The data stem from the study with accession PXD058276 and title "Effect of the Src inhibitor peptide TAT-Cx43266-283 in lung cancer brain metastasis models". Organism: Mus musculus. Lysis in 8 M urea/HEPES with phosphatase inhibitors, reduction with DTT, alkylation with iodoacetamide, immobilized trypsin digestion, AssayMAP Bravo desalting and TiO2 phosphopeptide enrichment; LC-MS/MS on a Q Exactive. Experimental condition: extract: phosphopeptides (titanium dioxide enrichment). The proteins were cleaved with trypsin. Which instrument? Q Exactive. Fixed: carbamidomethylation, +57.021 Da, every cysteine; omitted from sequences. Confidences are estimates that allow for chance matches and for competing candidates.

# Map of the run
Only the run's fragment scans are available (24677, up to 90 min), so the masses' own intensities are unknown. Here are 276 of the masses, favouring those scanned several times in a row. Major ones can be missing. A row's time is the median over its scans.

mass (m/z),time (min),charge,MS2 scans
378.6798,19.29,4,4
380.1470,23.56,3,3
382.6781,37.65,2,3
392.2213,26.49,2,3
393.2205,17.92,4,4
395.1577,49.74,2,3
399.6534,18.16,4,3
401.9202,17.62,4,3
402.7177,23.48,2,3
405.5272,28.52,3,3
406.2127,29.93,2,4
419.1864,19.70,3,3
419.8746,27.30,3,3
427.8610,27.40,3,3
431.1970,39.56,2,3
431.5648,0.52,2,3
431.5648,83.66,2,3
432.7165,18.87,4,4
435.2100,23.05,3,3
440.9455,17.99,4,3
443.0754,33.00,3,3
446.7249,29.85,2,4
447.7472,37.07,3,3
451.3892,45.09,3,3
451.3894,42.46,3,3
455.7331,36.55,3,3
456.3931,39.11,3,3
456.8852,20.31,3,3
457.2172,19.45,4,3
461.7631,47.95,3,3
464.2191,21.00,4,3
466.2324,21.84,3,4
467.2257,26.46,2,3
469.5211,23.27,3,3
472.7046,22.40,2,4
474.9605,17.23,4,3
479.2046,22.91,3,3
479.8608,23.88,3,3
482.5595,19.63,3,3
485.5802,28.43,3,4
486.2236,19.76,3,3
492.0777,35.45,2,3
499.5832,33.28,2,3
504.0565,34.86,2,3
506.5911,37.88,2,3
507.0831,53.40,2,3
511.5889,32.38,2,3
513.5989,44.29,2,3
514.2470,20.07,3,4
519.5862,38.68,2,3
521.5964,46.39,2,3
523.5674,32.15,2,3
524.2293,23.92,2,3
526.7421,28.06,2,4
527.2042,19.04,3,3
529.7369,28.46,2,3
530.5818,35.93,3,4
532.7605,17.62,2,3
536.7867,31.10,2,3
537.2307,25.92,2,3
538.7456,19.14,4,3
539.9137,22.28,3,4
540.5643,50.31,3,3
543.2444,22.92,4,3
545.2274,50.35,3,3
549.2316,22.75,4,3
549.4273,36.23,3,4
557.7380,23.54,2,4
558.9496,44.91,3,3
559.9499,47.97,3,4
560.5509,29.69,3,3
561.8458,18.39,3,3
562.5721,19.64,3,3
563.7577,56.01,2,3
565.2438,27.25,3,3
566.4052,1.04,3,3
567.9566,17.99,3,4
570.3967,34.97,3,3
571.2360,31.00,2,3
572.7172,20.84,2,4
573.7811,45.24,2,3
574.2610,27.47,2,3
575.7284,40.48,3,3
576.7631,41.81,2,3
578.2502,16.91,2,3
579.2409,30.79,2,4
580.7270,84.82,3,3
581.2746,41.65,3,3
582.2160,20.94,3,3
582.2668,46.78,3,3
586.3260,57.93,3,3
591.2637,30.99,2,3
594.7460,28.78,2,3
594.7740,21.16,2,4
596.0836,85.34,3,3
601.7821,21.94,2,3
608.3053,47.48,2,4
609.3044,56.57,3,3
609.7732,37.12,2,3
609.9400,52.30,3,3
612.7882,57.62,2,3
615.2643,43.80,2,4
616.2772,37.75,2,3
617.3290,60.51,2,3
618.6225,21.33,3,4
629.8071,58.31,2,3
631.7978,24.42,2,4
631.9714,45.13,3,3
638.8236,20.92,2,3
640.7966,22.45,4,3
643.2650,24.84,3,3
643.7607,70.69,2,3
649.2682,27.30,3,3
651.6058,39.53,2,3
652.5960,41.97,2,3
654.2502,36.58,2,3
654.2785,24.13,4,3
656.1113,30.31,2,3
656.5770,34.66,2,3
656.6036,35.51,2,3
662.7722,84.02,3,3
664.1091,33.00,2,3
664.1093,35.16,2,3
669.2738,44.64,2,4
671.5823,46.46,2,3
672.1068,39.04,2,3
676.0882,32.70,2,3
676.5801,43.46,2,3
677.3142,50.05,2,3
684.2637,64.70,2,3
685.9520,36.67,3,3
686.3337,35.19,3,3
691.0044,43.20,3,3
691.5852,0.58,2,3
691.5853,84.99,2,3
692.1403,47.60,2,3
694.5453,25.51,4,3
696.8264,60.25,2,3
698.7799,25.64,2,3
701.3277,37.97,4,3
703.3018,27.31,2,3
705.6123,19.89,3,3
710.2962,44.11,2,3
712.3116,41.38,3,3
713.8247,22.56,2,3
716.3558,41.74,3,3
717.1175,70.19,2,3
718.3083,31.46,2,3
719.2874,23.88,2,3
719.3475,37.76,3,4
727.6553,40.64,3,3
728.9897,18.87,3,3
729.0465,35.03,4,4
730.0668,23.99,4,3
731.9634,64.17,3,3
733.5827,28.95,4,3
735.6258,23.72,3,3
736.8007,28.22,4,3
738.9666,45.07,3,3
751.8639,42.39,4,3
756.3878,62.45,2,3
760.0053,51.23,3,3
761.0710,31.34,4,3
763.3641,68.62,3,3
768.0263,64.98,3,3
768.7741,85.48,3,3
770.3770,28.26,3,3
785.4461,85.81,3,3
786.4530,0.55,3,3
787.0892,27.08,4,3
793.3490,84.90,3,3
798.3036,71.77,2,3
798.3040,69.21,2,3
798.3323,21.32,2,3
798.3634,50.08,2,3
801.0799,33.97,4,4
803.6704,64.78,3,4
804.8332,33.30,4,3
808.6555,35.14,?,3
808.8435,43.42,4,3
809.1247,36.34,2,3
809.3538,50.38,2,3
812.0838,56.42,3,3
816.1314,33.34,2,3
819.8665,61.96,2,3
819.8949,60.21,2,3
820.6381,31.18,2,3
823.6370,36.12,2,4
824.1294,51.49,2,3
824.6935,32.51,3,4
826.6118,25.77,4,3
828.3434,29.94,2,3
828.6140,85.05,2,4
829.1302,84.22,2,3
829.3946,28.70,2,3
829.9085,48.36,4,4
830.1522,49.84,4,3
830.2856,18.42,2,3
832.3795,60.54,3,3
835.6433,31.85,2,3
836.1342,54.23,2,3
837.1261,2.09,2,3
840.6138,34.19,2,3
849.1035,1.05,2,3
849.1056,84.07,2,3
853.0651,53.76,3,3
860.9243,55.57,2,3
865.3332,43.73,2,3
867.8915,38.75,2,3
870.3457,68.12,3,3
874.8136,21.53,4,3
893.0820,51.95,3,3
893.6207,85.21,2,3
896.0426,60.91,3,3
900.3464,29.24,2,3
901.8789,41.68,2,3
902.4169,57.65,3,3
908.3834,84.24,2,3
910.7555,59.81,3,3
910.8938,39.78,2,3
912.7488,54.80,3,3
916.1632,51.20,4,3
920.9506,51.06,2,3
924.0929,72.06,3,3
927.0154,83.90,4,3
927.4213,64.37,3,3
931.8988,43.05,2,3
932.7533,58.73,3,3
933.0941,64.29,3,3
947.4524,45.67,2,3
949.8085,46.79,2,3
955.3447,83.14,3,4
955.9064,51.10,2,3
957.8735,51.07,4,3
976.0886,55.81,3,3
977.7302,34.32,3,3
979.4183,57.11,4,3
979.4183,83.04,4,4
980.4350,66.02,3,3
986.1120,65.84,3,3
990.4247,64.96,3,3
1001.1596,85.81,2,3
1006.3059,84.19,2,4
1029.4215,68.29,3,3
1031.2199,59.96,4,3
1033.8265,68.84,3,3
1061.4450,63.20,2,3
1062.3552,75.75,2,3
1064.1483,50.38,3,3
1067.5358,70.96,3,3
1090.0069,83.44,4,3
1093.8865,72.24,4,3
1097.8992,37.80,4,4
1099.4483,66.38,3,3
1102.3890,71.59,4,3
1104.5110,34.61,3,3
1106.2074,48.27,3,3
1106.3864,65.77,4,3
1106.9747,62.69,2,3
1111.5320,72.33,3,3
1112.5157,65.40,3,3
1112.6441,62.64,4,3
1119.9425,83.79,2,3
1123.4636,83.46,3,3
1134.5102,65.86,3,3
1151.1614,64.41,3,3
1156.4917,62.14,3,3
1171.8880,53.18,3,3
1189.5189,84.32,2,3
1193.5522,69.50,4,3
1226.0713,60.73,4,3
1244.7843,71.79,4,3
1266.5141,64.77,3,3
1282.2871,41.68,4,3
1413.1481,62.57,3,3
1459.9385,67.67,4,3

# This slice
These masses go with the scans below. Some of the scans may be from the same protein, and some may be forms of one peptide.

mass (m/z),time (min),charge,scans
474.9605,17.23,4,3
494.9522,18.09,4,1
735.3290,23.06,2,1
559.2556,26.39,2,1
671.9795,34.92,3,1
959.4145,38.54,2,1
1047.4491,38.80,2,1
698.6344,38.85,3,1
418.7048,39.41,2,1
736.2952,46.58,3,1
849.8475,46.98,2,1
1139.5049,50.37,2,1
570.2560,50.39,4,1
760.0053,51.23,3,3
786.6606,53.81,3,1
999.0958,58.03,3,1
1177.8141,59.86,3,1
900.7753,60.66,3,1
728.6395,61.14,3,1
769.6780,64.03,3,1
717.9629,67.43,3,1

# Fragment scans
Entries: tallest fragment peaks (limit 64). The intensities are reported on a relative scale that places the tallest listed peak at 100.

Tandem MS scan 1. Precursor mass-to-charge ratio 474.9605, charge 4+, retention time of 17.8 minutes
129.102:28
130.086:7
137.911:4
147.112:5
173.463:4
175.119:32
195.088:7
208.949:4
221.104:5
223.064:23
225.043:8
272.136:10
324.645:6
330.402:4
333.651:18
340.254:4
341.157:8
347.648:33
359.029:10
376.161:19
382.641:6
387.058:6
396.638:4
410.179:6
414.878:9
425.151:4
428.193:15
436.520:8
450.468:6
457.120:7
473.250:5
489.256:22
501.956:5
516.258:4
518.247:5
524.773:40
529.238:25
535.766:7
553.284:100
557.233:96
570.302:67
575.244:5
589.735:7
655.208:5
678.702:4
Fragment assignments:
- 175.119: y1
- 195.088: int(HG)
- 272.136: b2
- 341.157: b3-H3PO4
- 347.648: b6-H3PO4²⁺
- 376.161: b7-H3PO4²⁺
- 396.638: b6²⁺
- 414.878: y13³⁺
- 425.151: b7²⁺
- 428.193: b4-H3PO4
- 450.468: precursor-H3PO4⁴⁺
- 473.250: y5
- 489.256: y10²⁺
- 516.258: y11-NH3²⁺
- 524.773: y11²⁺
- 553.284: y12²⁺
- 557.233: b5-H3PO4
- 570.302: y6
- 655.208: b5
Suggested sequence: RDS(ph)SEHGAGGHRPGGPSR
Estimated probability: 75%
Other candidates: RDSS(ph)EHGAGGHRPGGPSR [20%]
These differ only in where the modification sits.
Protein: Segment polarity protein dishevelled homolog DVL-2 (Dvl2, Q60838)

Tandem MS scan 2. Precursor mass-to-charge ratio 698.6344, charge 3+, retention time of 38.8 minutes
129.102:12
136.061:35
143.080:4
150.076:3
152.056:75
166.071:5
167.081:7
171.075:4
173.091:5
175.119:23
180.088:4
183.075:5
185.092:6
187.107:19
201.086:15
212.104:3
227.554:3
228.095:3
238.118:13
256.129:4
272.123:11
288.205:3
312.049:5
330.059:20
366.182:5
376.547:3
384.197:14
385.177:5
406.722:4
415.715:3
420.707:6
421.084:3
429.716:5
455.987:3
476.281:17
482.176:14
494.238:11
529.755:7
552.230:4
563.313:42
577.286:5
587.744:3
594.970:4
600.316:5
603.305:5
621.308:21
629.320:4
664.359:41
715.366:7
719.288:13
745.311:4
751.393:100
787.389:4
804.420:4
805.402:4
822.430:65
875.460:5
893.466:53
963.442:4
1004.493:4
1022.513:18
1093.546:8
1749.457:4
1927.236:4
Fragment assignments:
- 143.080: int(AA)
- 167.081: int(PS-H2O)
- 173.091: int(AE-CO)
- 175.119: y1
- 183.075: int(AE-H2O)
- 185.092: int(PS)
- 201.086: int(AE)
- 228.095: b3-H3PO4
- 238.118: int(PSA-H2O)
- 256.129: int(PSA)
- 272.123: int(AEA)
- 288.205: y2
- 384.197: b4-H3PO4
- 476.281: y4
- 482.176: b4
- 552.230: b11-H3PO4²⁺
- 563.313: y5
- 587.744: b12-H3PO4²⁺
- 664.359: y6
- 719.288: b7-H3PO4
- 751.393: y7
- 804.420: y8-H2O
- 805.402: y8-NH3
- 822.430: y8
- 875.460: y9-H2O
- 893.466: y9
- 1004.493: y10-H2O
- 1022.513: y10
- 1093.546: y11
Suggested sequence: GTS(ph)RPGT(ph)PSAEAASTSSTLR
Estimated probability: 55%
Other candidates: GT(ph)SRPGT(ph)PSAEAASTSSTLR [40%]
These differ only in where the modification sits.
Protein: General transcription factor IIF subunit 1 (Gtf2f1, Q3THK3)

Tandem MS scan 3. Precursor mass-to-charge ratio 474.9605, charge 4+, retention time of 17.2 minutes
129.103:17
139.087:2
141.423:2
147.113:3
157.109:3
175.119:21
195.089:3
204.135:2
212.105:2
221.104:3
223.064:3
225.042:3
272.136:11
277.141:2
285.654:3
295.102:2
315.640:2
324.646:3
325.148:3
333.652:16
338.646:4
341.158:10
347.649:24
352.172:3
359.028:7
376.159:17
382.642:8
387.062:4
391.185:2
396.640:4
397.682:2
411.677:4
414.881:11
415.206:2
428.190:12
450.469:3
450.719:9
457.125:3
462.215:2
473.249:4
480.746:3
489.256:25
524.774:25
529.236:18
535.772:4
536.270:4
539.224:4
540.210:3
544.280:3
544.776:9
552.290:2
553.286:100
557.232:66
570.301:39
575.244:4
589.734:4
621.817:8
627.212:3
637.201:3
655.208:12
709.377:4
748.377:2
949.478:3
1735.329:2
Fragment assignments:
- 157.109: y1-H2O
- 175.119: y1
- 195.089: int(HG)
- 212.105: int(PGG)
- 272.136: b2
- 277.141: y6-NH3²⁺
- 285.654: y6²⁺
- 341.158: b3-H3PO4
- 347.649: b6-H3PO4²⁺
- 376.159: b7-H3PO4²⁺
- 396.640: b6²⁺
- 411.677: b8-H3PO4²⁺
- 414.881: y13³⁺
- 428.190: b4-H3PO4
- 450.469: precursor-H3PO4⁴⁺
- 473.249: y5
- 480.746: y10-NH3²⁺
- 489.256: y10²⁺
- 524.774: y11²⁺
- 544.280: y12-H2O²⁺
- 544.776: y12-NH3²⁺
- 552.290: y6-H2O
- 553.286: y12²⁺
- 557.232: b5-H3PO4
- 570.301: y6
- 621.817: y13²⁺
- 627.212: a5
- 637.201: b5-H2O
- 655.208: b5
- 709.377: y7-NH3
Suggested sequence: RDS(ph)SEHGAGGHRPGGPSR
Estimated probability: 90%
Other candidates: RDSS(ph)EHGAGGHRPGGPSR [5%]
These differ only in where the modification sits.
Protein: Segment polarity protein dishevelled homolog DVL-2 (Dvl2, Q60838)

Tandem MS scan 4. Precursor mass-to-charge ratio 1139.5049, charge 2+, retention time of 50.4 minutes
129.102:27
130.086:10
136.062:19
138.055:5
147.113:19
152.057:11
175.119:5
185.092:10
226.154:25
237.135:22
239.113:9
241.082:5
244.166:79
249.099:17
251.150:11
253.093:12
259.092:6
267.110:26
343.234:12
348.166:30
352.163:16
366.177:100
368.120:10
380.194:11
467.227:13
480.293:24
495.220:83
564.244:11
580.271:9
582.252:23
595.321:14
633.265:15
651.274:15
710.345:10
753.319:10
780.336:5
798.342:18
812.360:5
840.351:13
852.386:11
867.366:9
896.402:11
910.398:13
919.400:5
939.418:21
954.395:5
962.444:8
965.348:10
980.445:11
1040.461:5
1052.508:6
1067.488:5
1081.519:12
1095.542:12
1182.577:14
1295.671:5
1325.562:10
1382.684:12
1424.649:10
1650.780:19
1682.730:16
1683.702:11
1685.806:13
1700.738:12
Fragment assignments:
- 129.102: y1-H2O
- 130.086: y1-NH3
- 147.113: y1
- 226.154: y2-H2O
- 237.135: int(HV)
- 239.113: int(HE-CO)
- 244.166: y2
- 249.099: int(HE-H2O)
- 251.150: int(LH)
- 253.093: int(DH)
- 267.110: int(HE)
- 343.234: y3
- 348.166: b3-H2O
- 352.163: int(DHV)
- 366.177: b3
- 368.120: int(DDH)
- 380.194: int(LHE)
- 467.227: a4
- 480.293: y4
- 495.220: b4
- 564.244: b5-H2O
- 582.252: b5
- 595.321: y5
- 651.274: b6-H3PO4
- 710.345: y6
- 798.342: b7-H3PO4
- 919.400: b17-H3PO4²⁺
- 965.348: b8-H2O
- 1095.542: y10
- 1182.577: y11
- 1295.671: y12
- 1382.684: y13
- 1683.702: b15
- 1685.806: y16-H3PO4
- 1700.738: b16-H3PO4
Suggested sequence: DLHESS(ph)FSLSGSQIDDHVPK
Estimated probability: 90%
Other candidates: DLHESSFS(ph)LSGSQIDDHVPK [5%]
These differ only in where the modification sits.
Protein: Dihydropyrimidinase-related protein 5 (Dpysl5, Q9EQF6)

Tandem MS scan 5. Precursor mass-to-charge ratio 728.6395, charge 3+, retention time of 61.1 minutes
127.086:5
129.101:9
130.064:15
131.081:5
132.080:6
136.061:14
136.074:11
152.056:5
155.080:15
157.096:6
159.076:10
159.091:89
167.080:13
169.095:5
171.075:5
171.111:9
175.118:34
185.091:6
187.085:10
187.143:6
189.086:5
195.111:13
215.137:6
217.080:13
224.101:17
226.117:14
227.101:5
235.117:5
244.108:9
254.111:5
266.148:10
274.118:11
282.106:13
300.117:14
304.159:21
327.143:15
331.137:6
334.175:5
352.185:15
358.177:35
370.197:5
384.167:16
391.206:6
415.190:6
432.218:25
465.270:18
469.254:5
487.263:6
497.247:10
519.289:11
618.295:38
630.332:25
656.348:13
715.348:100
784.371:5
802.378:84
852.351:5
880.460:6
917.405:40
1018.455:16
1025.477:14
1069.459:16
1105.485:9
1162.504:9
Fragment assignments:
- 127.086: int(PG-CO)
- 131.081: a2
- 155.080: int(PG)
- 157.096: int(SP-CO)
- 159.076: b2
- 159.091: imm W
- 167.080: int(SP-H2O)
- 171.075: int(ST-H2O)
- 171.111: int(GL)
- 175.118: y1
- 185.091: int(SP)
- 189.086: int(ST)
- 217.080: int(TD)
- 244.108: int(WG)
- 274.118: int(SW)
- 282.106: int(DSP-H2O)
- 300.117: int(DSP)
- 304.159: y2
- 327.143: b3-H2O
- 331.137: int(SWG)
- 358.177: y5²⁺
- 384.167: b4-H2O
- 415.190: y3-NH3
- 432.218: y3
- 497.247: b5-H2O
- 618.295: y4
- 715.348: y5
- 784.371: y6-H2O
- 802.378: y6
- 917.405: y7
- 1018.455: y8
- 1105.485: y9
- 1162.504: y10
Suggested sequence: ASWGLQDS(ph)PGSTDSPWQER
Estimated probability: 80%
Other candidates: AS(ph)WGLQDSPGSTDSPWQER [15%]
These differ only in where the modification sits.
Protein: Inner centromere protein (Incenp, Q9WU62)

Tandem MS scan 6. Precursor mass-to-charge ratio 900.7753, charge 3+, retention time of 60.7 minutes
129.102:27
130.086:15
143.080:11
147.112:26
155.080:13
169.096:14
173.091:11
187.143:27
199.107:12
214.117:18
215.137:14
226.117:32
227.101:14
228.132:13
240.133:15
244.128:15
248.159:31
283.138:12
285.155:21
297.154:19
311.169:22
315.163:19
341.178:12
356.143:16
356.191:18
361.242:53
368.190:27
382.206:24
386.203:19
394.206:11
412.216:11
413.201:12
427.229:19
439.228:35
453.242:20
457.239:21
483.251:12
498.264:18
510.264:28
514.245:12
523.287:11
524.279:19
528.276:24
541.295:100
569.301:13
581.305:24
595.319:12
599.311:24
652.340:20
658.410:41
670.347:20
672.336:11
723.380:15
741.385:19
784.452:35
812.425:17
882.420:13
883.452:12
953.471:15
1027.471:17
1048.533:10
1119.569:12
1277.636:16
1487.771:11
Fragment assignments:
- 129.102: y1-H2O
- 130.086: y1-NH3
- 143.080: int(AA)
- 147.112: y1
- 155.080: b2-H2O
- 173.091: b2
- 187.143: int(LT-CO)
- 199.107: int(PT)
- 214.117: int(AAA)
- 215.137: int(LT)
- 226.117: b3-H2O
- 244.128: b3
- 248.159: y2
- 285.155: int(AAAA)
- 297.154: b4-H2O
- 315.163: b4
- 361.242: y3
- 368.190: b5-H2O
- 386.203: b5
- 439.228: b6-H2O
- 457.239: b6
- 510.264: b7-H2O
- 528.276: b7
- 581.305: b8-H2O
- 599.311: b8
- 652.340: b9-H2O
- 658.410: y6
- 670.347: b9
- 723.380: b10-H2O
- 741.385: b10
- 784.452: y8-H3PO4
- 812.425: b11
- 882.420: y8
- 883.452: b12
- 953.471: y9
Suggested sequence: ATAAAAAAAAAASVASASSSSTAGS(ph)PTVLTK
Estimated probability: 99%
Protein: Inner centromere protein (Incenp, Q9WU62)

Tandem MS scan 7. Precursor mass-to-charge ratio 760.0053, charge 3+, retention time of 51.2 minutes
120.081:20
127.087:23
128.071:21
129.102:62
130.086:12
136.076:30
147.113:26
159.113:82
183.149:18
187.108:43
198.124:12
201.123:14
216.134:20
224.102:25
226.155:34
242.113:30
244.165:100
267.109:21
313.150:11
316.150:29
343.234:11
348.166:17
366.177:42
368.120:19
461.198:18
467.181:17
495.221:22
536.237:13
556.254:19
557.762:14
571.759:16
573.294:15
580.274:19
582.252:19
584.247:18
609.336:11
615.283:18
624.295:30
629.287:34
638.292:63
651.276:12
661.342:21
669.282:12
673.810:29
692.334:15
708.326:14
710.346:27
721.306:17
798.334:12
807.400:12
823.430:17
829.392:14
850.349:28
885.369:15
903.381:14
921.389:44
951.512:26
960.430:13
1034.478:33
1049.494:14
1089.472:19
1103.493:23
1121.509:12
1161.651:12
The same neutral mass as scan 4, at another charge. A modification may sit on another residue here, which would move the fragments between the two sites. Recurring here: that scan's b3, b4, b5, y1, y2, y3 and y6.
Fragment assignments:
- 120.081: imm F
- 129.102: y1-H2O
- 130.086: y1-NH3
- 147.113: y1
- 201.123: a2
- 226.155: y2-H2O
- 244.165: y2
- 343.234: y3
- 348.166: b3-H2O
- 366.177: b3
- 368.120: int(SLS(ph))
- 495.221: b4
- 571.759: b11-H3PO4²⁺
- 582.252: b5
- 651.276: b6-H2O
- 669.282: b6
- 692.334: y6-H2O
- 710.346: y6
- 798.334: b7-H2O
- 823.430: y7
- 885.369: b8-H2O
- 903.381: b8
Suggested sequence: DLHESSFSLS(ph)GSQIDDHVPK
Estimated probability: 60%
Other candidates: DLHESSFSLSGS(ph)QIDDHVPK [40%]
These differ only in where the modification sits.
Protein: Dihydropyrimidinase-related protein 5 (Dpysl5, Q9EQF6)

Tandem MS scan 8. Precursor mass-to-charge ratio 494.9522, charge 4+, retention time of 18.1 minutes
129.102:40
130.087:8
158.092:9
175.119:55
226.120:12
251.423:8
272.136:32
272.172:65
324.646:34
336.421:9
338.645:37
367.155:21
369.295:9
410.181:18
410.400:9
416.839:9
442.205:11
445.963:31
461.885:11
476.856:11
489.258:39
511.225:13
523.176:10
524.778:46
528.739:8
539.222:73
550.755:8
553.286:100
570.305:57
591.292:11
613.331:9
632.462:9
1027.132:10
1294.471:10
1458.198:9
Relative to scan 3, the neutral mass is about 79.97 Da heavier. Recurring here: that scan's b2, y1, y6, y10²⁺, y11²⁺ and y12²⁺.
Fragment assignments:
- 158.092: y1-NH3
- 175.119: y1
- 272.136: b2
- 489.258: y10²⁺
- 524.778: y11²⁺
- 553.286: y12²⁺
- 570.305: y6
Suggested sequence: RDS(ph)S(ph)EHGAGGHRPGGPSR
Estimated probability: 90%
Protein: Segment polarity protein dishevelled homolog DVL-2 (Dvl2, Q60838)

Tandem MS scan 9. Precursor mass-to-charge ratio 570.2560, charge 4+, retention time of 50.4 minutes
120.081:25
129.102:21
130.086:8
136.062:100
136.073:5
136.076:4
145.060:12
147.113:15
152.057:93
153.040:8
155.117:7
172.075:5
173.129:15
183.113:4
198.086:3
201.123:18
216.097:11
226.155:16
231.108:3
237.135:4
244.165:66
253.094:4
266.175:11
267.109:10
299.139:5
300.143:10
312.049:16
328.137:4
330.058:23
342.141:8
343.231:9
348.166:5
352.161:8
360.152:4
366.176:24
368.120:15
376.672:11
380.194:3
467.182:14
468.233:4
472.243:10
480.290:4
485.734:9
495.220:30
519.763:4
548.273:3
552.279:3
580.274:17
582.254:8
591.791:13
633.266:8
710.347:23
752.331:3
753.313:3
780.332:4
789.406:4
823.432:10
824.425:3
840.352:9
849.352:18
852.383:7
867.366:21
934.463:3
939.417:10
Fragment assignments:
- 120.081: imm F
- 129.102: y1-H2O
- 130.086: y1-NH3
- 147.113: y1
- 201.123: a2
- 226.155: y2-H2O
- 244.165: y2
- 343.231: y3
- 348.166: b3-H2O
- 352.161: int(DHV)
- 360.152: int(SGSQ)
- 366.176: b3
- 368.120: int(S(ph)LS)
- 380.194: int(LHE)
- 480.290: y4
- 495.220: b4
- 519.763: y9²⁺
- 548.273: y10²⁺
- 582.254: b5
- 591.791: y11²⁺
- 710.347: y6
- 823.432: y7
- 934.463: y8-NH3
Suggested sequence: DLHESSFS(ph)LSGSQIDDHVPK
Estimated probability: 45%
Other candidates: DLHESS(ph)FSLSGSQIDDHVPK [45%]
These differ only in where the modification sits.
Protein: Dihydropyrimidinase-related protein 5 (Dpysl5, Q9EQF6)

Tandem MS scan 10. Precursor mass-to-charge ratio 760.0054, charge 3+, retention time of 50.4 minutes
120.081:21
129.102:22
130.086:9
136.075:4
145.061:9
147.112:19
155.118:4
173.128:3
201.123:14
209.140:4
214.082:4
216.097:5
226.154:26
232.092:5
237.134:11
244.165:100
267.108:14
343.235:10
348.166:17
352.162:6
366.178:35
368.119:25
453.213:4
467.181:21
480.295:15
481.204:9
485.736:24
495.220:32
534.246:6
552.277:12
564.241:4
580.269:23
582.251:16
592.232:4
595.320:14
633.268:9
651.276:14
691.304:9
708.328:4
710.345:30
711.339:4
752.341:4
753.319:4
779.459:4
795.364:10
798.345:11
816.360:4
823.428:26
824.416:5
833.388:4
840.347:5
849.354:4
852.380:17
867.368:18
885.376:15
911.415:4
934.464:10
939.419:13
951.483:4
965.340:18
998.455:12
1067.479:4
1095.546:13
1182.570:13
The same neutral mass as scan 4, in a different charge state and at about the same time. Recurring here: that scan's y1, y2, y3, y4, y5, y6, y10 and y11.
Fragment assignments:
- 120.081: imm F
- 129.102: y1-H2O
- 130.086: y1-NH3
- 145.061: int(SG)
- 147.112: y1
- 201.123: a2
- 209.140: int(HV-CO)
- 214.082: int(SGS-H2O)
- 216.097: int(SQ)
- 226.154: y2-H2O
- 232.092: int(SGS)
- 237.134: int(HV)
- 244.165: y2
- 267.108: int(HE)
- 343.235: y3
- 348.166: b3-H2O
- 352.162: int(DHV)
- 366.178: b3
- 368.119: int(DDH)
- 480.295: y4
- 481.204: int(IDDH)
- 495.220: b4
- 564.241: b5-H2O
- 582.251: b5
- 592.232: b10²⁺
- 595.320: y5
- 651.276: b6-H3PO4
- 710.345: y6
- 798.345: b7-H3PO4
- 823.428: y7
- 885.376: b8-H3PO4
- 934.464: y8-NH3
- 951.483: y8
- 965.340: b8-H2O
- 998.455: b9-H3PO4
- 1095.546: y10
- 1182.570: y11
Suggested sequence: DLHESS(ph)FSLSGSQIDDHVPK
Estimated probability: 70%
Other candidates: DLHESSFS(ph)LSGSQIDDHVPK [20%]; DLHES(ph)SFSLSGSQIDDHVPK [10%]
These differ only in where the modification sits.
Protein: Dihydropyrimidinase-related protein 5 (Dpysl5, Q9EQF6)

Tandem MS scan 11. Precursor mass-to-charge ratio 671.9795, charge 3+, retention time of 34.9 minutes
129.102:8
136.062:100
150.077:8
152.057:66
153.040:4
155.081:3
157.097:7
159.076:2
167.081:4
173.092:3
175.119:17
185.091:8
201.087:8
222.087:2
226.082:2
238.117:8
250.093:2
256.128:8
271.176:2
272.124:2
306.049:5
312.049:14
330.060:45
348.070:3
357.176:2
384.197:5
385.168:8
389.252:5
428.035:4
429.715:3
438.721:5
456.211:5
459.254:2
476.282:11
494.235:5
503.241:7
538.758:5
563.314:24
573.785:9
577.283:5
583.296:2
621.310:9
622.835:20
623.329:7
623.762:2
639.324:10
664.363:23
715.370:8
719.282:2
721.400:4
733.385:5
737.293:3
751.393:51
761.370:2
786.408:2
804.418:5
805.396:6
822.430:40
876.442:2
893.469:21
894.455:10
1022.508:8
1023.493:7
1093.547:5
Fragment assignments:
- 155.081: int(PG)
- 157.097: int(PS-CO)
- 159.076: b2
- 167.081: int(PS-H2O)
- 173.092: int(AE-CO)
- 175.119: y1
- 185.091: int(PS)
- 201.087: int(AE)
- 238.117: int(PGT-H2O)
- 256.128: int(PGT)
- 271.176: y2-NH3
- 272.124: int(AEA)
- 357.176: int(TPSA)
- 384.197: b4-H3PO4
- 385.168: int(PSAE)
- 389.252: y3
- 438.721: y9-NH3²⁺
- 456.211: int(PSAEA)
- 459.254: y4-NH3
- 476.282: y4
- 503.241: y10-NH3²⁺
- 538.758: y11-NH3²⁺
- 563.314: y5
- 623.762: b13-NH3²⁺
- 639.324: y13²⁺
- 664.363: y6
- 719.282: b7-H2O
- 733.385: y7-H2O
- 737.293: b7
- 751.393: y7
- 804.418: y8-H2O
- 805.396: y8-NH3
- 822.430: y8
- 876.442: y9-NH3
- 893.469: y9
- 1022.508: y10
- 1023.493: b11-H3PO4
- 1093.547: y11
Suggested sequence: GTS(ph)RPGTPSAEAASTSSTLR
Estimated probability: 80%
Other candidates: GTSRPGT(ph)PSAEAASTSSTLR [15%]
These differ only in where the modification sits.
Protein: General transcription factor IIF subunit 1 (Gtf2f1, Q3THK3)

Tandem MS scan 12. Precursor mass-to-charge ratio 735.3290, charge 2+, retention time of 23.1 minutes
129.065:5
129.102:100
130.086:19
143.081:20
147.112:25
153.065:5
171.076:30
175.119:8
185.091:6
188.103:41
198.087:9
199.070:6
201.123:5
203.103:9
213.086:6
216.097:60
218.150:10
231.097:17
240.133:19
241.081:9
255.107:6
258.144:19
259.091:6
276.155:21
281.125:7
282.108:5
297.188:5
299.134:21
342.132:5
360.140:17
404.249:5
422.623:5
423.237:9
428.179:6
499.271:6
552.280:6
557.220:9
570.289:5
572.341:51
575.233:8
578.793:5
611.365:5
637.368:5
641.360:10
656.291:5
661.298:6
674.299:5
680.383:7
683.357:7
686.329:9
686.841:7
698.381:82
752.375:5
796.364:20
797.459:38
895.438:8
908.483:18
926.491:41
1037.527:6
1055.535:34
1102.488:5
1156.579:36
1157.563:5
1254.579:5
Fragment assignments:
- 129.102: y1-H2O
- 130.086: y1-NH3
- 147.112: y1
- 185.091: int(TT-H2O)
- 188.103: a2
- 198.087: b2-H2O
- 199.070: b2-NH3
- 203.103: int(TT)
- 213.086: int(TE-H2O)
- 216.097: b2
- 231.097: int(TE)
- 241.081: int(EE-H2O)
- 258.144: y2-H2O
- 259.091: int(EE)
- 276.155: y2
- 299.134: b3-H2O
- 342.132: int(TEE-H2O)
- 360.140: int(TEE)
- 404.249: y3
- 428.179: b4-H2O
- 557.220: b5-H2O
- 572.341: y5
- 575.233: b5
- 578.793: y11-H3PO4²⁺
- 641.360: y6-H3PO4
- 656.291: b6-H2O
- 674.299: b6
- 686.329: precursor-H3PO4²⁺
- 698.381: y7-H3PO4
- 796.364: y7
- 797.459: y8-H3PO4
- 895.438: y8
- 926.491: y9-H3PO4
- 1055.535: y10-H3PO4
- 1156.579: y11-H3PO4
- 1254.579: y11
Suggested sequence: NTTEEVGS(ph)PAKEK
Estimated probability: 99%
Protein: Terminal uridylyltransferase 7 (Tut7, Q5BLK4)

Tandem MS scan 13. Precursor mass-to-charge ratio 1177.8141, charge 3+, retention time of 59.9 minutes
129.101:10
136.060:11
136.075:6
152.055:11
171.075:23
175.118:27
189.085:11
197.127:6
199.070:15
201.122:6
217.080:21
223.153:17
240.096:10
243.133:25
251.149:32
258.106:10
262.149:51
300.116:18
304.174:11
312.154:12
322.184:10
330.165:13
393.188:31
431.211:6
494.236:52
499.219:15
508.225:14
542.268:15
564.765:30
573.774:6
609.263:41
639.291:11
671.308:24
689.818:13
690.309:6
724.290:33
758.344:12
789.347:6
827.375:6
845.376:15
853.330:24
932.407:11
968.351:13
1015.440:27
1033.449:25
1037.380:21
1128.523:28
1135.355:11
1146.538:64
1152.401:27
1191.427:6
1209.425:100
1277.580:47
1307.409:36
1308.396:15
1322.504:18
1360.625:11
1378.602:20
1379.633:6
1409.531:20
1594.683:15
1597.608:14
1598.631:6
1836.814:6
Fragment assignments:
- 136.075: imm Y
- 171.075: int(ST-H2O)
- 175.118: y1
- 189.085: int(ST)
- 199.070: int(ES-H2O)
- 201.122: int(SL)
- 217.080: int(ES)
- 223.153: a2
- 243.133: int(EL)
- 251.149: b2
- 262.149: y2
- 304.174: b3-H2O
- 312.154: int(SEL-H2O)
- 322.184: b3
- 330.165: int(SEL)
- 393.188: y3
- 431.211: int(TSEL)
- 494.236: y4
- 508.225: b10-H2O²⁺
- 542.268: b5
- 564.765: b11-H2O²⁺
- 573.774: b11²⁺
- 609.263: y5
- 639.291: b12²⁺
- 671.308: b6
- 689.818: b13²⁺
- 724.290: y6
- 758.344: b7
- 827.375: b8-H2O
- 845.376: b8
- 853.330: y7
- 932.407: b9
- 968.351: y8
- 1015.440: b10-H2O
- 1033.449: b10
- 1037.380: y9-H3PO4
- 1128.523: b11-H2O
- 1135.355: y9
- 1146.538: b11
- 1152.401: y10-H3PO4
- 1209.425: y11-H3PO4
- 1277.580: b12
- 1307.409: y11
- 1322.504: y12-H3PO4
- 1360.625: b13-H2O
- 1378.602: b13
- 1409.531: y13-H3PO4
- 1594.683: b15
- 1597.608: y15-H3PO4
- 1836.814: b17
Suggested sequence: HLAGYESSSTLMTSELESTSLGDS(ph)DEDDTMSR
Estimated probability: 99%
Protein: Segment polarity protein dishevelled homolog DVL-2 (Dvl2, Q60838)

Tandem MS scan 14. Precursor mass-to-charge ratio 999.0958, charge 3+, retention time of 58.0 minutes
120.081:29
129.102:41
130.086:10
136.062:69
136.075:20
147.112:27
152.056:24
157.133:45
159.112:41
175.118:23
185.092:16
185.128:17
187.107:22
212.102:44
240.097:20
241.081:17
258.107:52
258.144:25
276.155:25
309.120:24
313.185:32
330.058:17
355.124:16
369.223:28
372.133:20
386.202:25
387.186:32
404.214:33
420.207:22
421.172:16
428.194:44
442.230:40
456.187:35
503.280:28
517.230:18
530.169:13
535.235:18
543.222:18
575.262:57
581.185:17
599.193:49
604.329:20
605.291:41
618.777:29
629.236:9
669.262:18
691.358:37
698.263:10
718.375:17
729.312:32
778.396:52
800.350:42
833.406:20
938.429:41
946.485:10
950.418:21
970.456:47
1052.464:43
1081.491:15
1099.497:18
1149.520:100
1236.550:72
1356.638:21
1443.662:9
Fragment assignments:
- 129.102: y1-H2O
- 130.086: y1-NH3
- 136.075: imm Y
- 147.112: y1
- 157.133: a2
- 159.112: int(VS-CO)
- 185.092: int(SP)
- 185.128: b2
- 187.107: int(VS)
- 212.102: int(PN)
- 240.097: int(QE-H2O)
- 258.107: int(QE)
- 258.144: y2-H2O
- 276.155: y2
- 313.185: b3
- 372.133: int(PNC)
- 386.202: y3-H2O
- 387.186: y3-NH3
- 404.214: y3
- 421.172: int(QEY)
- 442.230: b4
- 503.280: y4
- 575.262: y10²⁺
- 604.329: y5
- 605.291: b5
- 618.777: y11²⁺
- 691.358: y6
- 718.375: b6
- 778.396: y7
- 833.406: b7
- 938.429: y8
- 946.485: b8
- 1052.464: y9
- 1149.520: y10
- 1236.550: y11
Suggested sequence: AIQEYIDLS(ph)SDTEDVSPNCSSTVQEK
Estimated probability: 45%
Other candidates: AIQEYIDLSS(ph)DTEDVSPNCSSTVQEK [35%]; AIQEYIDLSSDT(ph)EDVSPNCSSTVQEK [20%]
These differ only in where the modification sits.
Protein: SWI/SNF-related matrix-associated actin-dependent regulator of chromatin subfamily A containing DEAD/H box 1 (Smarcad1, Q04692)

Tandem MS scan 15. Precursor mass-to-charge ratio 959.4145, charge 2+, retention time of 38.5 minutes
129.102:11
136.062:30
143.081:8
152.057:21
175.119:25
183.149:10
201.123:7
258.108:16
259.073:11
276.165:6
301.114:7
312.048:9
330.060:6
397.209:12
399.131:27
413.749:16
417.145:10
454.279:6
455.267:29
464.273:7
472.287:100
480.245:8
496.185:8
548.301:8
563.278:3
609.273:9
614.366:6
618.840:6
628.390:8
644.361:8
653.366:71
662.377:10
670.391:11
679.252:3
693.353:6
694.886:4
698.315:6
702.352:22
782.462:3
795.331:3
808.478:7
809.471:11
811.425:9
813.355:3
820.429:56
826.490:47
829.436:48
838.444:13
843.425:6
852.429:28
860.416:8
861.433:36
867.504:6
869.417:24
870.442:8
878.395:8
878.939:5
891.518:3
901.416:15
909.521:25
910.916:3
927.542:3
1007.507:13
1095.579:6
Fragment assignments:
- 175.119: y1
- 201.123: int(VT)
- 259.073: b2-H2O
- 276.165: y2
- 397.209: int(PLAD)
- 417.145: b4-H3PO4
- 454.279: y4-H2O
- 455.267: y4-NH3
- 472.287: y4
- 548.301: y10-H3PO4²⁺
- 628.390: y5
- 653.366: y12-H3PO4²⁺
- 693.353: y12-H2O²⁺
- 698.315: b7-H3PO4
- 702.352: y12²⁺
- 808.478: y7-H2O
- 809.471: y7-NH3
- 813.355: b8-H3PO4
- 826.490: y7
- 909.521: y8-H3PO4
- 1007.507: y8
- 1095.579: y10-H3PO4
Suggested sequence: EM(ox)GT(ph)PLADT(ph)PTRPVTR
Estimated probability: 99%
Protein: Dihydropyrimidinase-related protein 5 (Dpysl5, Q9EQF6)

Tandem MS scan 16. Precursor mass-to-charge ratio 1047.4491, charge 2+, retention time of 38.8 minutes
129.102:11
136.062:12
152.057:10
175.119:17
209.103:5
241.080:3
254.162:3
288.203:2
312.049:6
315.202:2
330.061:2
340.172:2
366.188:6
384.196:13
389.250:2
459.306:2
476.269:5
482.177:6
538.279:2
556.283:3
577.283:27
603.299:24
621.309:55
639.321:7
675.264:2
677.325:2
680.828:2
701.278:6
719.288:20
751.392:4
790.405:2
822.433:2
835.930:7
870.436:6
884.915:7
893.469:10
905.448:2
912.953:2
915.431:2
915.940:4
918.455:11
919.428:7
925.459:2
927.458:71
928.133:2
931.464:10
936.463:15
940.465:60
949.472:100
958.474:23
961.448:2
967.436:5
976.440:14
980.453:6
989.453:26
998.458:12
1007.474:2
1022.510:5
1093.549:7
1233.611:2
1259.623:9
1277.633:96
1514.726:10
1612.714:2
Fragment assignments:
- 175.119: y1
- 288.203: y2
- 384.196: b4-H3PO4
- 389.250: y3
- 482.177: b4
- 639.321: y13²⁺
- 719.288: b7-H3PO4
- 751.392: y7
- 822.433: y8
- 835.930: y17-H3PO4²⁺
- 884.915: y17²⁺
- 893.469: y9
- 919.428: y18-H3PO4²⁺
- 998.458: precursor-H3PO4²⁺
- 1022.510: y10
- 1093.549: y11
- 1259.623: y13-H2O
- 1277.633: y13
- 1612.714: y16
Suggested sequence: GTS(ph)RPGT(ph)PSAEAASTSSTLR
Estimated probability: 95%
Protein: General transcription factor IIF subunit 1 (Gtf2f1, Q3THK3)

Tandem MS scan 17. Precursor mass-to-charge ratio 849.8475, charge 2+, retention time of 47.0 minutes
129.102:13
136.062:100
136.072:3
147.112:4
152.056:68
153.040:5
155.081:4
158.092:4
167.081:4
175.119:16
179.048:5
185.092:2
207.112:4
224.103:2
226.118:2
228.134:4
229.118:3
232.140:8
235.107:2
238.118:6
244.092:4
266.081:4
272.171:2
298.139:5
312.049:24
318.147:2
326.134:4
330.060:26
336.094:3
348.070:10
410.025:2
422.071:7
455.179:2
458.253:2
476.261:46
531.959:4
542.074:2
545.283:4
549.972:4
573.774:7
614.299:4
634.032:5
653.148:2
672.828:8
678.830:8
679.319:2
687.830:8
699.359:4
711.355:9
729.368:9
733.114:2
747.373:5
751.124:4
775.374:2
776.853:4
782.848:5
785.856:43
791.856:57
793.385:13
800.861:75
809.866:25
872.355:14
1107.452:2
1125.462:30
Fragment assignments:
- 158.092: y1-NH3
- 175.119: y1
- 232.140: y2
- 298.139: a3
- 326.134: b3
- 455.179: b4
- 458.253: y4-H2O
- 476.261: y4
- 545.283: y5-H3PO4
- 573.774: y10-H3PO4²⁺
- 687.830: y12-H3PO4²⁺
- 729.368: y7-H3PO4
- 800.861: precursor-H3PO4²⁺
- 872.355: b7
- 1125.462: b10-H3PO4
Suggested sequence: (pyro)-QDVETCRPSS(ph)PFGR
Estimated probability: 95%
Protein: Holliday junction recognition protein (Hjurp, Q6PG16)

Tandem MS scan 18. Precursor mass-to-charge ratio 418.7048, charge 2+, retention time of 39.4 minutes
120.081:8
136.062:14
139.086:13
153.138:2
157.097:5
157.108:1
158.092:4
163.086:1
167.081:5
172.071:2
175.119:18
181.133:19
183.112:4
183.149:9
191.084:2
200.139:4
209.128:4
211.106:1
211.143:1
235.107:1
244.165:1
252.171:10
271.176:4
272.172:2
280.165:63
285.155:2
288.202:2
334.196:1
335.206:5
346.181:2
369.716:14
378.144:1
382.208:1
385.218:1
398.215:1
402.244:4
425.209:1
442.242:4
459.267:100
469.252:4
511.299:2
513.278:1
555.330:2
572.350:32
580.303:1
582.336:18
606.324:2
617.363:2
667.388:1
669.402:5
Fragment assignments:
- 157.108: y1-H2O
- 158.092: y1-NH3
- 167.081: b2-H3PO4
- 172.071: int(GN)
- 175.119: y1
- 183.149: int(PL-CO)
- 211.143: int(PL)
- 271.176: y2-NH3
- 280.165: b3-H3PO4
- 285.155: int(LGN)
- 288.202: y2
- 335.206: y6²⁺
- 369.716: precursor-H3PO4²⁺
- 378.144: b3
- 382.208: int(PLGN)
- 385.218: y3-NH3
- 402.244: y3
- 442.242: y4-NH3
- 459.267: y4
- 555.330: y5-NH3
- 572.350: y5
- 669.402: y6
Suggested sequence: S(ph)PLGNIR
Estimated probability: 99%
Protein: Inner centromere protein (Incenp, Q9WU62)

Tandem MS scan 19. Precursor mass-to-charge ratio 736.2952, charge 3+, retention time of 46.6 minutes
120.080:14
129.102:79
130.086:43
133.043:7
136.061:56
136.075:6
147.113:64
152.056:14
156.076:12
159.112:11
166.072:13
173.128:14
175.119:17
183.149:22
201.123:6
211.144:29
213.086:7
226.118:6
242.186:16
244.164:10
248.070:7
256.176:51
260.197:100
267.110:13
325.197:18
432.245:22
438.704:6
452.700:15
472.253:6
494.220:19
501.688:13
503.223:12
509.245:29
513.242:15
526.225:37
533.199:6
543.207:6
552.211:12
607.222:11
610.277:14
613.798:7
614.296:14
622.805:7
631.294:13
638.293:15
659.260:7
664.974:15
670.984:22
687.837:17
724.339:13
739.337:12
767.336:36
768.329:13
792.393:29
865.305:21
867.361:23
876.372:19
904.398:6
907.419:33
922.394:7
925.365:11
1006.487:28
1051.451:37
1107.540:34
Fragment assignments:
- 120.080: b2-NH3²⁺
- 129.102: y1-H2O
- 130.086: y1-NH3
- 133.043: imm C(cam)
- 147.113: y1
- 173.128: int(TV-CO)
- 201.123: int(TV)
- 242.186: y2-H2O
- 248.070: int(SC)
- 256.176: b2
- 260.197: y2
- 267.110: int(EH)
- 325.197: b3-H3PO4
- 432.245: y4
- 501.688: b8-H3PO4²⁺
- 552.211: b9-H3PO4²⁺
- 607.222: b5-H3PO4
- 613.798: y11-H2O²⁺
- 622.805: y11²⁺
- 659.260: b11-H3PO4²⁺
- 792.393: y7
- 865.305: b7-H3PO4
- 907.419: y8
- 925.365: b16-H3PO4²⁺
- 1006.487: y9
- 1107.540: y10
Suggested sequence: RVS(ph)S(ph)DEEHTVDSCIGDIK
Estimated probability: 99%
Protein: Ubiquitin carboxyl-terminal hydrolase 34 (Usp34, Q6ZQ93)

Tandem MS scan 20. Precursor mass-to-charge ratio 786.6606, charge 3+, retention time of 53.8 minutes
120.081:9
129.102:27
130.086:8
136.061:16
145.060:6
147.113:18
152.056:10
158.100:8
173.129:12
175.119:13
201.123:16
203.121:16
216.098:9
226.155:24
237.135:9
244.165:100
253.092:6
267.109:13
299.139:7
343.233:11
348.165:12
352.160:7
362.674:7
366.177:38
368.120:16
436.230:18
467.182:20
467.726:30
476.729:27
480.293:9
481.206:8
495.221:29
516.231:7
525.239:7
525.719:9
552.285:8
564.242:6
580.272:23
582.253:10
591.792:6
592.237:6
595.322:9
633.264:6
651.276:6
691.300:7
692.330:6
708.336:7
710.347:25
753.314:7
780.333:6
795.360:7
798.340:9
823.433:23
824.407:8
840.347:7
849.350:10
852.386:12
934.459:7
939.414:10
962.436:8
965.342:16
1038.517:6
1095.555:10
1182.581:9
Compared with scan 4, this peptide measures about 79.96 Da heavier. Shared peaks include that scan's y1, y2, y3, y4, y5, y6, y10 and y11.
Fragment assignments:
- 120.081: imm F
- 129.102: y1-H2O
- 130.086: y1-NH3
- 145.060: int(SG)
- 147.113: y1
- 201.123: a2
- 216.098: int(SQ)
- 226.155: y2-H2O
- 237.135: int(HV)
- 244.165: y2
- 253.092: int(DH)
- 267.109: int(HE)
- 343.233: y3
- 348.165: b3-H2O
- 352.160: int(DHV)
- 366.177: b3
- 368.120: int(S(ph)LS)
- 480.293: y4
- 481.206: int(IDDH)
- 495.221: b4
- 564.242: b5-H2O
- 582.253: b5
- 591.792: y11²⁺
- 595.322: y5
- 651.276: b6-H3PO4
- 692.330: y6-H2O
- 710.347: y6
- 798.340: b7-H3PO4
- 823.433: y7
- 934.459: y8-NH3
- 965.342: b8-H3PO4
- 1038.517: y9
- 1095.555: y10
- 1182.581: y11
Suggested sequence: DLHESS(ph)FS(ph)LSGSQIDDHVPK
Estimated probability: 95%
Protein: Dihydropyrimidinase-related protein 5 (Dpysl5, Q9EQF6)

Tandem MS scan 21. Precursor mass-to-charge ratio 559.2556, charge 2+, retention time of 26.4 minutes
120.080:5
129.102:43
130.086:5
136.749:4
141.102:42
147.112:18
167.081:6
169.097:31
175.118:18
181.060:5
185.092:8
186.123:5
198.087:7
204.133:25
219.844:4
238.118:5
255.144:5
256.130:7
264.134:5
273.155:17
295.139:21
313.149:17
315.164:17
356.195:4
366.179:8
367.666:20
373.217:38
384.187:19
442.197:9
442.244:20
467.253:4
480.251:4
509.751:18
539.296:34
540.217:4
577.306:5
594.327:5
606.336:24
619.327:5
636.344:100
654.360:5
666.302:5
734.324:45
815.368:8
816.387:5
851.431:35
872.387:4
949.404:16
Fragment assignments:
- 141.102: a2
- 167.081: int(PS-H2O)
- 169.097: b2
- 175.118: y1
- 185.092: int(PS)
- 238.118: b3-H2O
- 256.130: b3
- 295.139: int(PSQ-H2O)
- 313.149: int(PSQ)
- 356.195: y3-NH3
- 366.179: b4-H2O
- 367.666: y6²⁺
- 373.217: y3
- 384.187: b4
- 442.244: y4-H3PO4
- 539.296: y5-H3PO4
- 540.217: y4
- 636.344: y6-H3PO4
- 734.324: y6
- 851.431: y8-H3PO4
- 949.404: y8
Suggested sequence: APSQPPS(ph)PTR
Estimated probability: 99%
Protein: Gem-associated protein 5 (Gemin5, E9PUU4)

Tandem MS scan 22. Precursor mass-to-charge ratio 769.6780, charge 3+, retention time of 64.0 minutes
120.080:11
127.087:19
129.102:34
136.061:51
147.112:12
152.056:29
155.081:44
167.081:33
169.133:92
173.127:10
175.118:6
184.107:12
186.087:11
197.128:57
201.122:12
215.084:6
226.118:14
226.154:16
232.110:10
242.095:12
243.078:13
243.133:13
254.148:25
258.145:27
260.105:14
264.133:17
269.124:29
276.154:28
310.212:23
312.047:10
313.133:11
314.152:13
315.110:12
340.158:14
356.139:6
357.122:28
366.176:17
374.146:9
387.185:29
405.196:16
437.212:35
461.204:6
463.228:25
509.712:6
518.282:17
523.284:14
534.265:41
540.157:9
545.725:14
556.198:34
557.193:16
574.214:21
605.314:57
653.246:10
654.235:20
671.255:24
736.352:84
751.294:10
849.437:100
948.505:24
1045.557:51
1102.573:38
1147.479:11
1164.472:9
Fragment assignments:
- 127.087: int(PG-CO)
- 129.102: y1-H2O
- 147.112: y1
- 155.081: int(PG)
- 169.133: int(PV-CO)
- 173.127: int(SL-CO)
- 186.087: int(NA)
- 197.128: int(PV)
- 201.122: int(SL)
- 226.118: int(AGP)
- 232.110: a2
- 242.095: b2-H2O
- 243.078: b2-NH3
- 243.133: int(LE)
- 254.148: int(GPV)
- 258.145: y2-H2O
- 260.105: b2
- 269.124: int(PGN)
- 276.154: y2
- 310.212: int(PVI)
- 340.158: int(PGNA)
- 356.139: b3-H2O
- 357.122: b3-NH3
- 366.176: int(PPGN)
- 374.146: b3
- 387.185: y3-H2O
- 405.196: y3
- 437.212: int(PPGNA)
- 461.204: int(MSLE)
- 463.228: int(PPPGN)
- 518.282: y4
- 523.284: y9²⁺
- 534.265: int(PPPGNA)
- 574.214: b5-H3PO4
- 605.314: y5
- 671.255: b6-H3PO4
- 736.352: y6
- 849.437: y7
- 948.505: y8
- 1045.557: y9
- 1102.573: y10
- 1164.472: b12-H3PO4
Suggested sequence: QMNMS(ph)PPPGNAGPVIMSLEEK
Estimated probability: 99%
Protein: Polyadenylate-binding protein 2 (Pabpn1, Q8CCS6)

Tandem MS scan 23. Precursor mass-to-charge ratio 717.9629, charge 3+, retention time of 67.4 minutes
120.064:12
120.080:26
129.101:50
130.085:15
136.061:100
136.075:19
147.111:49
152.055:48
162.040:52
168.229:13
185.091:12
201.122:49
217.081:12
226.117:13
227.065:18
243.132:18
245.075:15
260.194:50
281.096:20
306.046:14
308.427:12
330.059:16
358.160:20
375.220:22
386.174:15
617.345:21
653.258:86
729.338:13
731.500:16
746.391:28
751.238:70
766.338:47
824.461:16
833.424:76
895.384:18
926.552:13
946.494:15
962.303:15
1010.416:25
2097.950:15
Fragment assignments:
- 129.101: y1-H2O
- 130.085: y1-NH3
- 147.111: y1
- 260.194: y2
- 358.160: int(LED)
- 375.220: y3
- 386.174: b3
- 617.345: y5
- 746.391: y6
- 751.238: b6-H3PO4
- 833.424: y7
- 946.494: y8
- 962.303: b7
Suggested sequence: RNDS(ph)S(ph)ELEDLSELEDLK
Estimated probability: 99%
Protein: SWI/SNF-related matrix-associated actin-dependent regulator of chromatin subfamily A containing DEAD/H box 1 (Smarcad1, Q04692)

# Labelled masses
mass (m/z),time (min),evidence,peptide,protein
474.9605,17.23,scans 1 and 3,RDS(ph)SEHGAGGHRPGGPSR (site uncertain),Dvl2
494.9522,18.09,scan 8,RDS(ph)S(ph)EHGAGGHRPGGPSR,Dvl2
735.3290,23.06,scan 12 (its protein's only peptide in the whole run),NTTEEVGS(ph)PAKEK,Tut7 (rests on one peptide)
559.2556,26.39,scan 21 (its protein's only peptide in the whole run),APSQPPS(ph)PTR,Gemin5 (rests on one peptide)
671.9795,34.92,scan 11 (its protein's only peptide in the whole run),GTS(ph)RPGTPSAEAASTSSTLR (site uncertain),Gtf2f1 (rests on one peptide)
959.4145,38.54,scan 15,EM(ox)GT(ph)PLADT(ph)PTRPVTR,Dpysl5
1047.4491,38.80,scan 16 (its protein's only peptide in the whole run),GTS(ph)RPGT(ph)PSAEAASTSSTLR,Gtf2f1 (rests on one peptide)
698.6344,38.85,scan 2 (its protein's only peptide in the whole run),GTS(ph)RPGT(ph)PSAEAASTSSTLR (site uncertain),Gtf2f1 (rests on one peptide)
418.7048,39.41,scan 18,S(ph)PLGNIR,Incenp
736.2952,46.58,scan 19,RVS(ph)S(ph)DEEHTVDSCIGDIK,Usp34
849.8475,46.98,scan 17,(pyro)-QDVETCRPSS(ph)PFGR,Hjurp
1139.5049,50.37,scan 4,DLHESS(ph)FSLSGSQIDDHVPK (site uncertain),Dpysl5
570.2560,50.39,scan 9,DLHESSFS(ph)LSGSQIDDHVPK (site uncertain),Dpysl5
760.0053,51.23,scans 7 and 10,DLHESS(ph)FSLSGSQIDDHVPK (site uncertain),Dpysl5
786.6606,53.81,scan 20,DLHESS(ph)FS(ph)LSGSQIDDHVPK,Dpysl5
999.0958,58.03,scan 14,AIQEYIDLS(ph)SDTEDVSPNCSSTVQEK (site uncertain),Smarcad1
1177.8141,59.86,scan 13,HLAGYESSSTLMTSELESTSLGDS(ph)DEDDTMSR,Dvl2
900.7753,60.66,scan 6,ATAAAAAAAAAASVASASSSSTAGS(ph)PTVLTK,Incenp
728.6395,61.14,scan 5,ASWGLQDS(ph)PGSTDSPWQER (site uncertain),Incenp
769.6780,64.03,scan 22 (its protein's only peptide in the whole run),QMNMS(ph)PPPGNAGPVIMSLEEK,Pabpn1 (rests on one peptide)
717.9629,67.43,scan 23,RNDS(ph)S(ph)ELEDLSELEDLK,Smarcad1

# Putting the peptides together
- Scans 1, 3, 8 and 13: 2 peptides of Segment polarity protein dishevelled homolog DVL-2 (Dvl2, Q60838). These scans cover residues 167-184 and 188-219 of its 736 residues.
- Scans 4, 7, 9, 10, 15 and 20: 2 peptides of Dihydropyrimidinase-related protein 5 (Dpysl5, Q9EQF6). These scans cover residues 506-521 and 527-546 of its 564 residues.
- Scans 5, 6 and 18: 3 peptides of Inner centromere protein (Incenp, Q9WU62). These scans cover residues 123-153, 238-256 and 273-279 of its 880 residues.
- Scans 14 and 23: 2 peptides of SWI/SNF-related matrix-associated actin-dependent regulator of chromatin subfamily A containing DEAD/H box 1 (Smarcad1, Q04692). These scans cover residues 88-113 and 141-157 of its 1021 residues.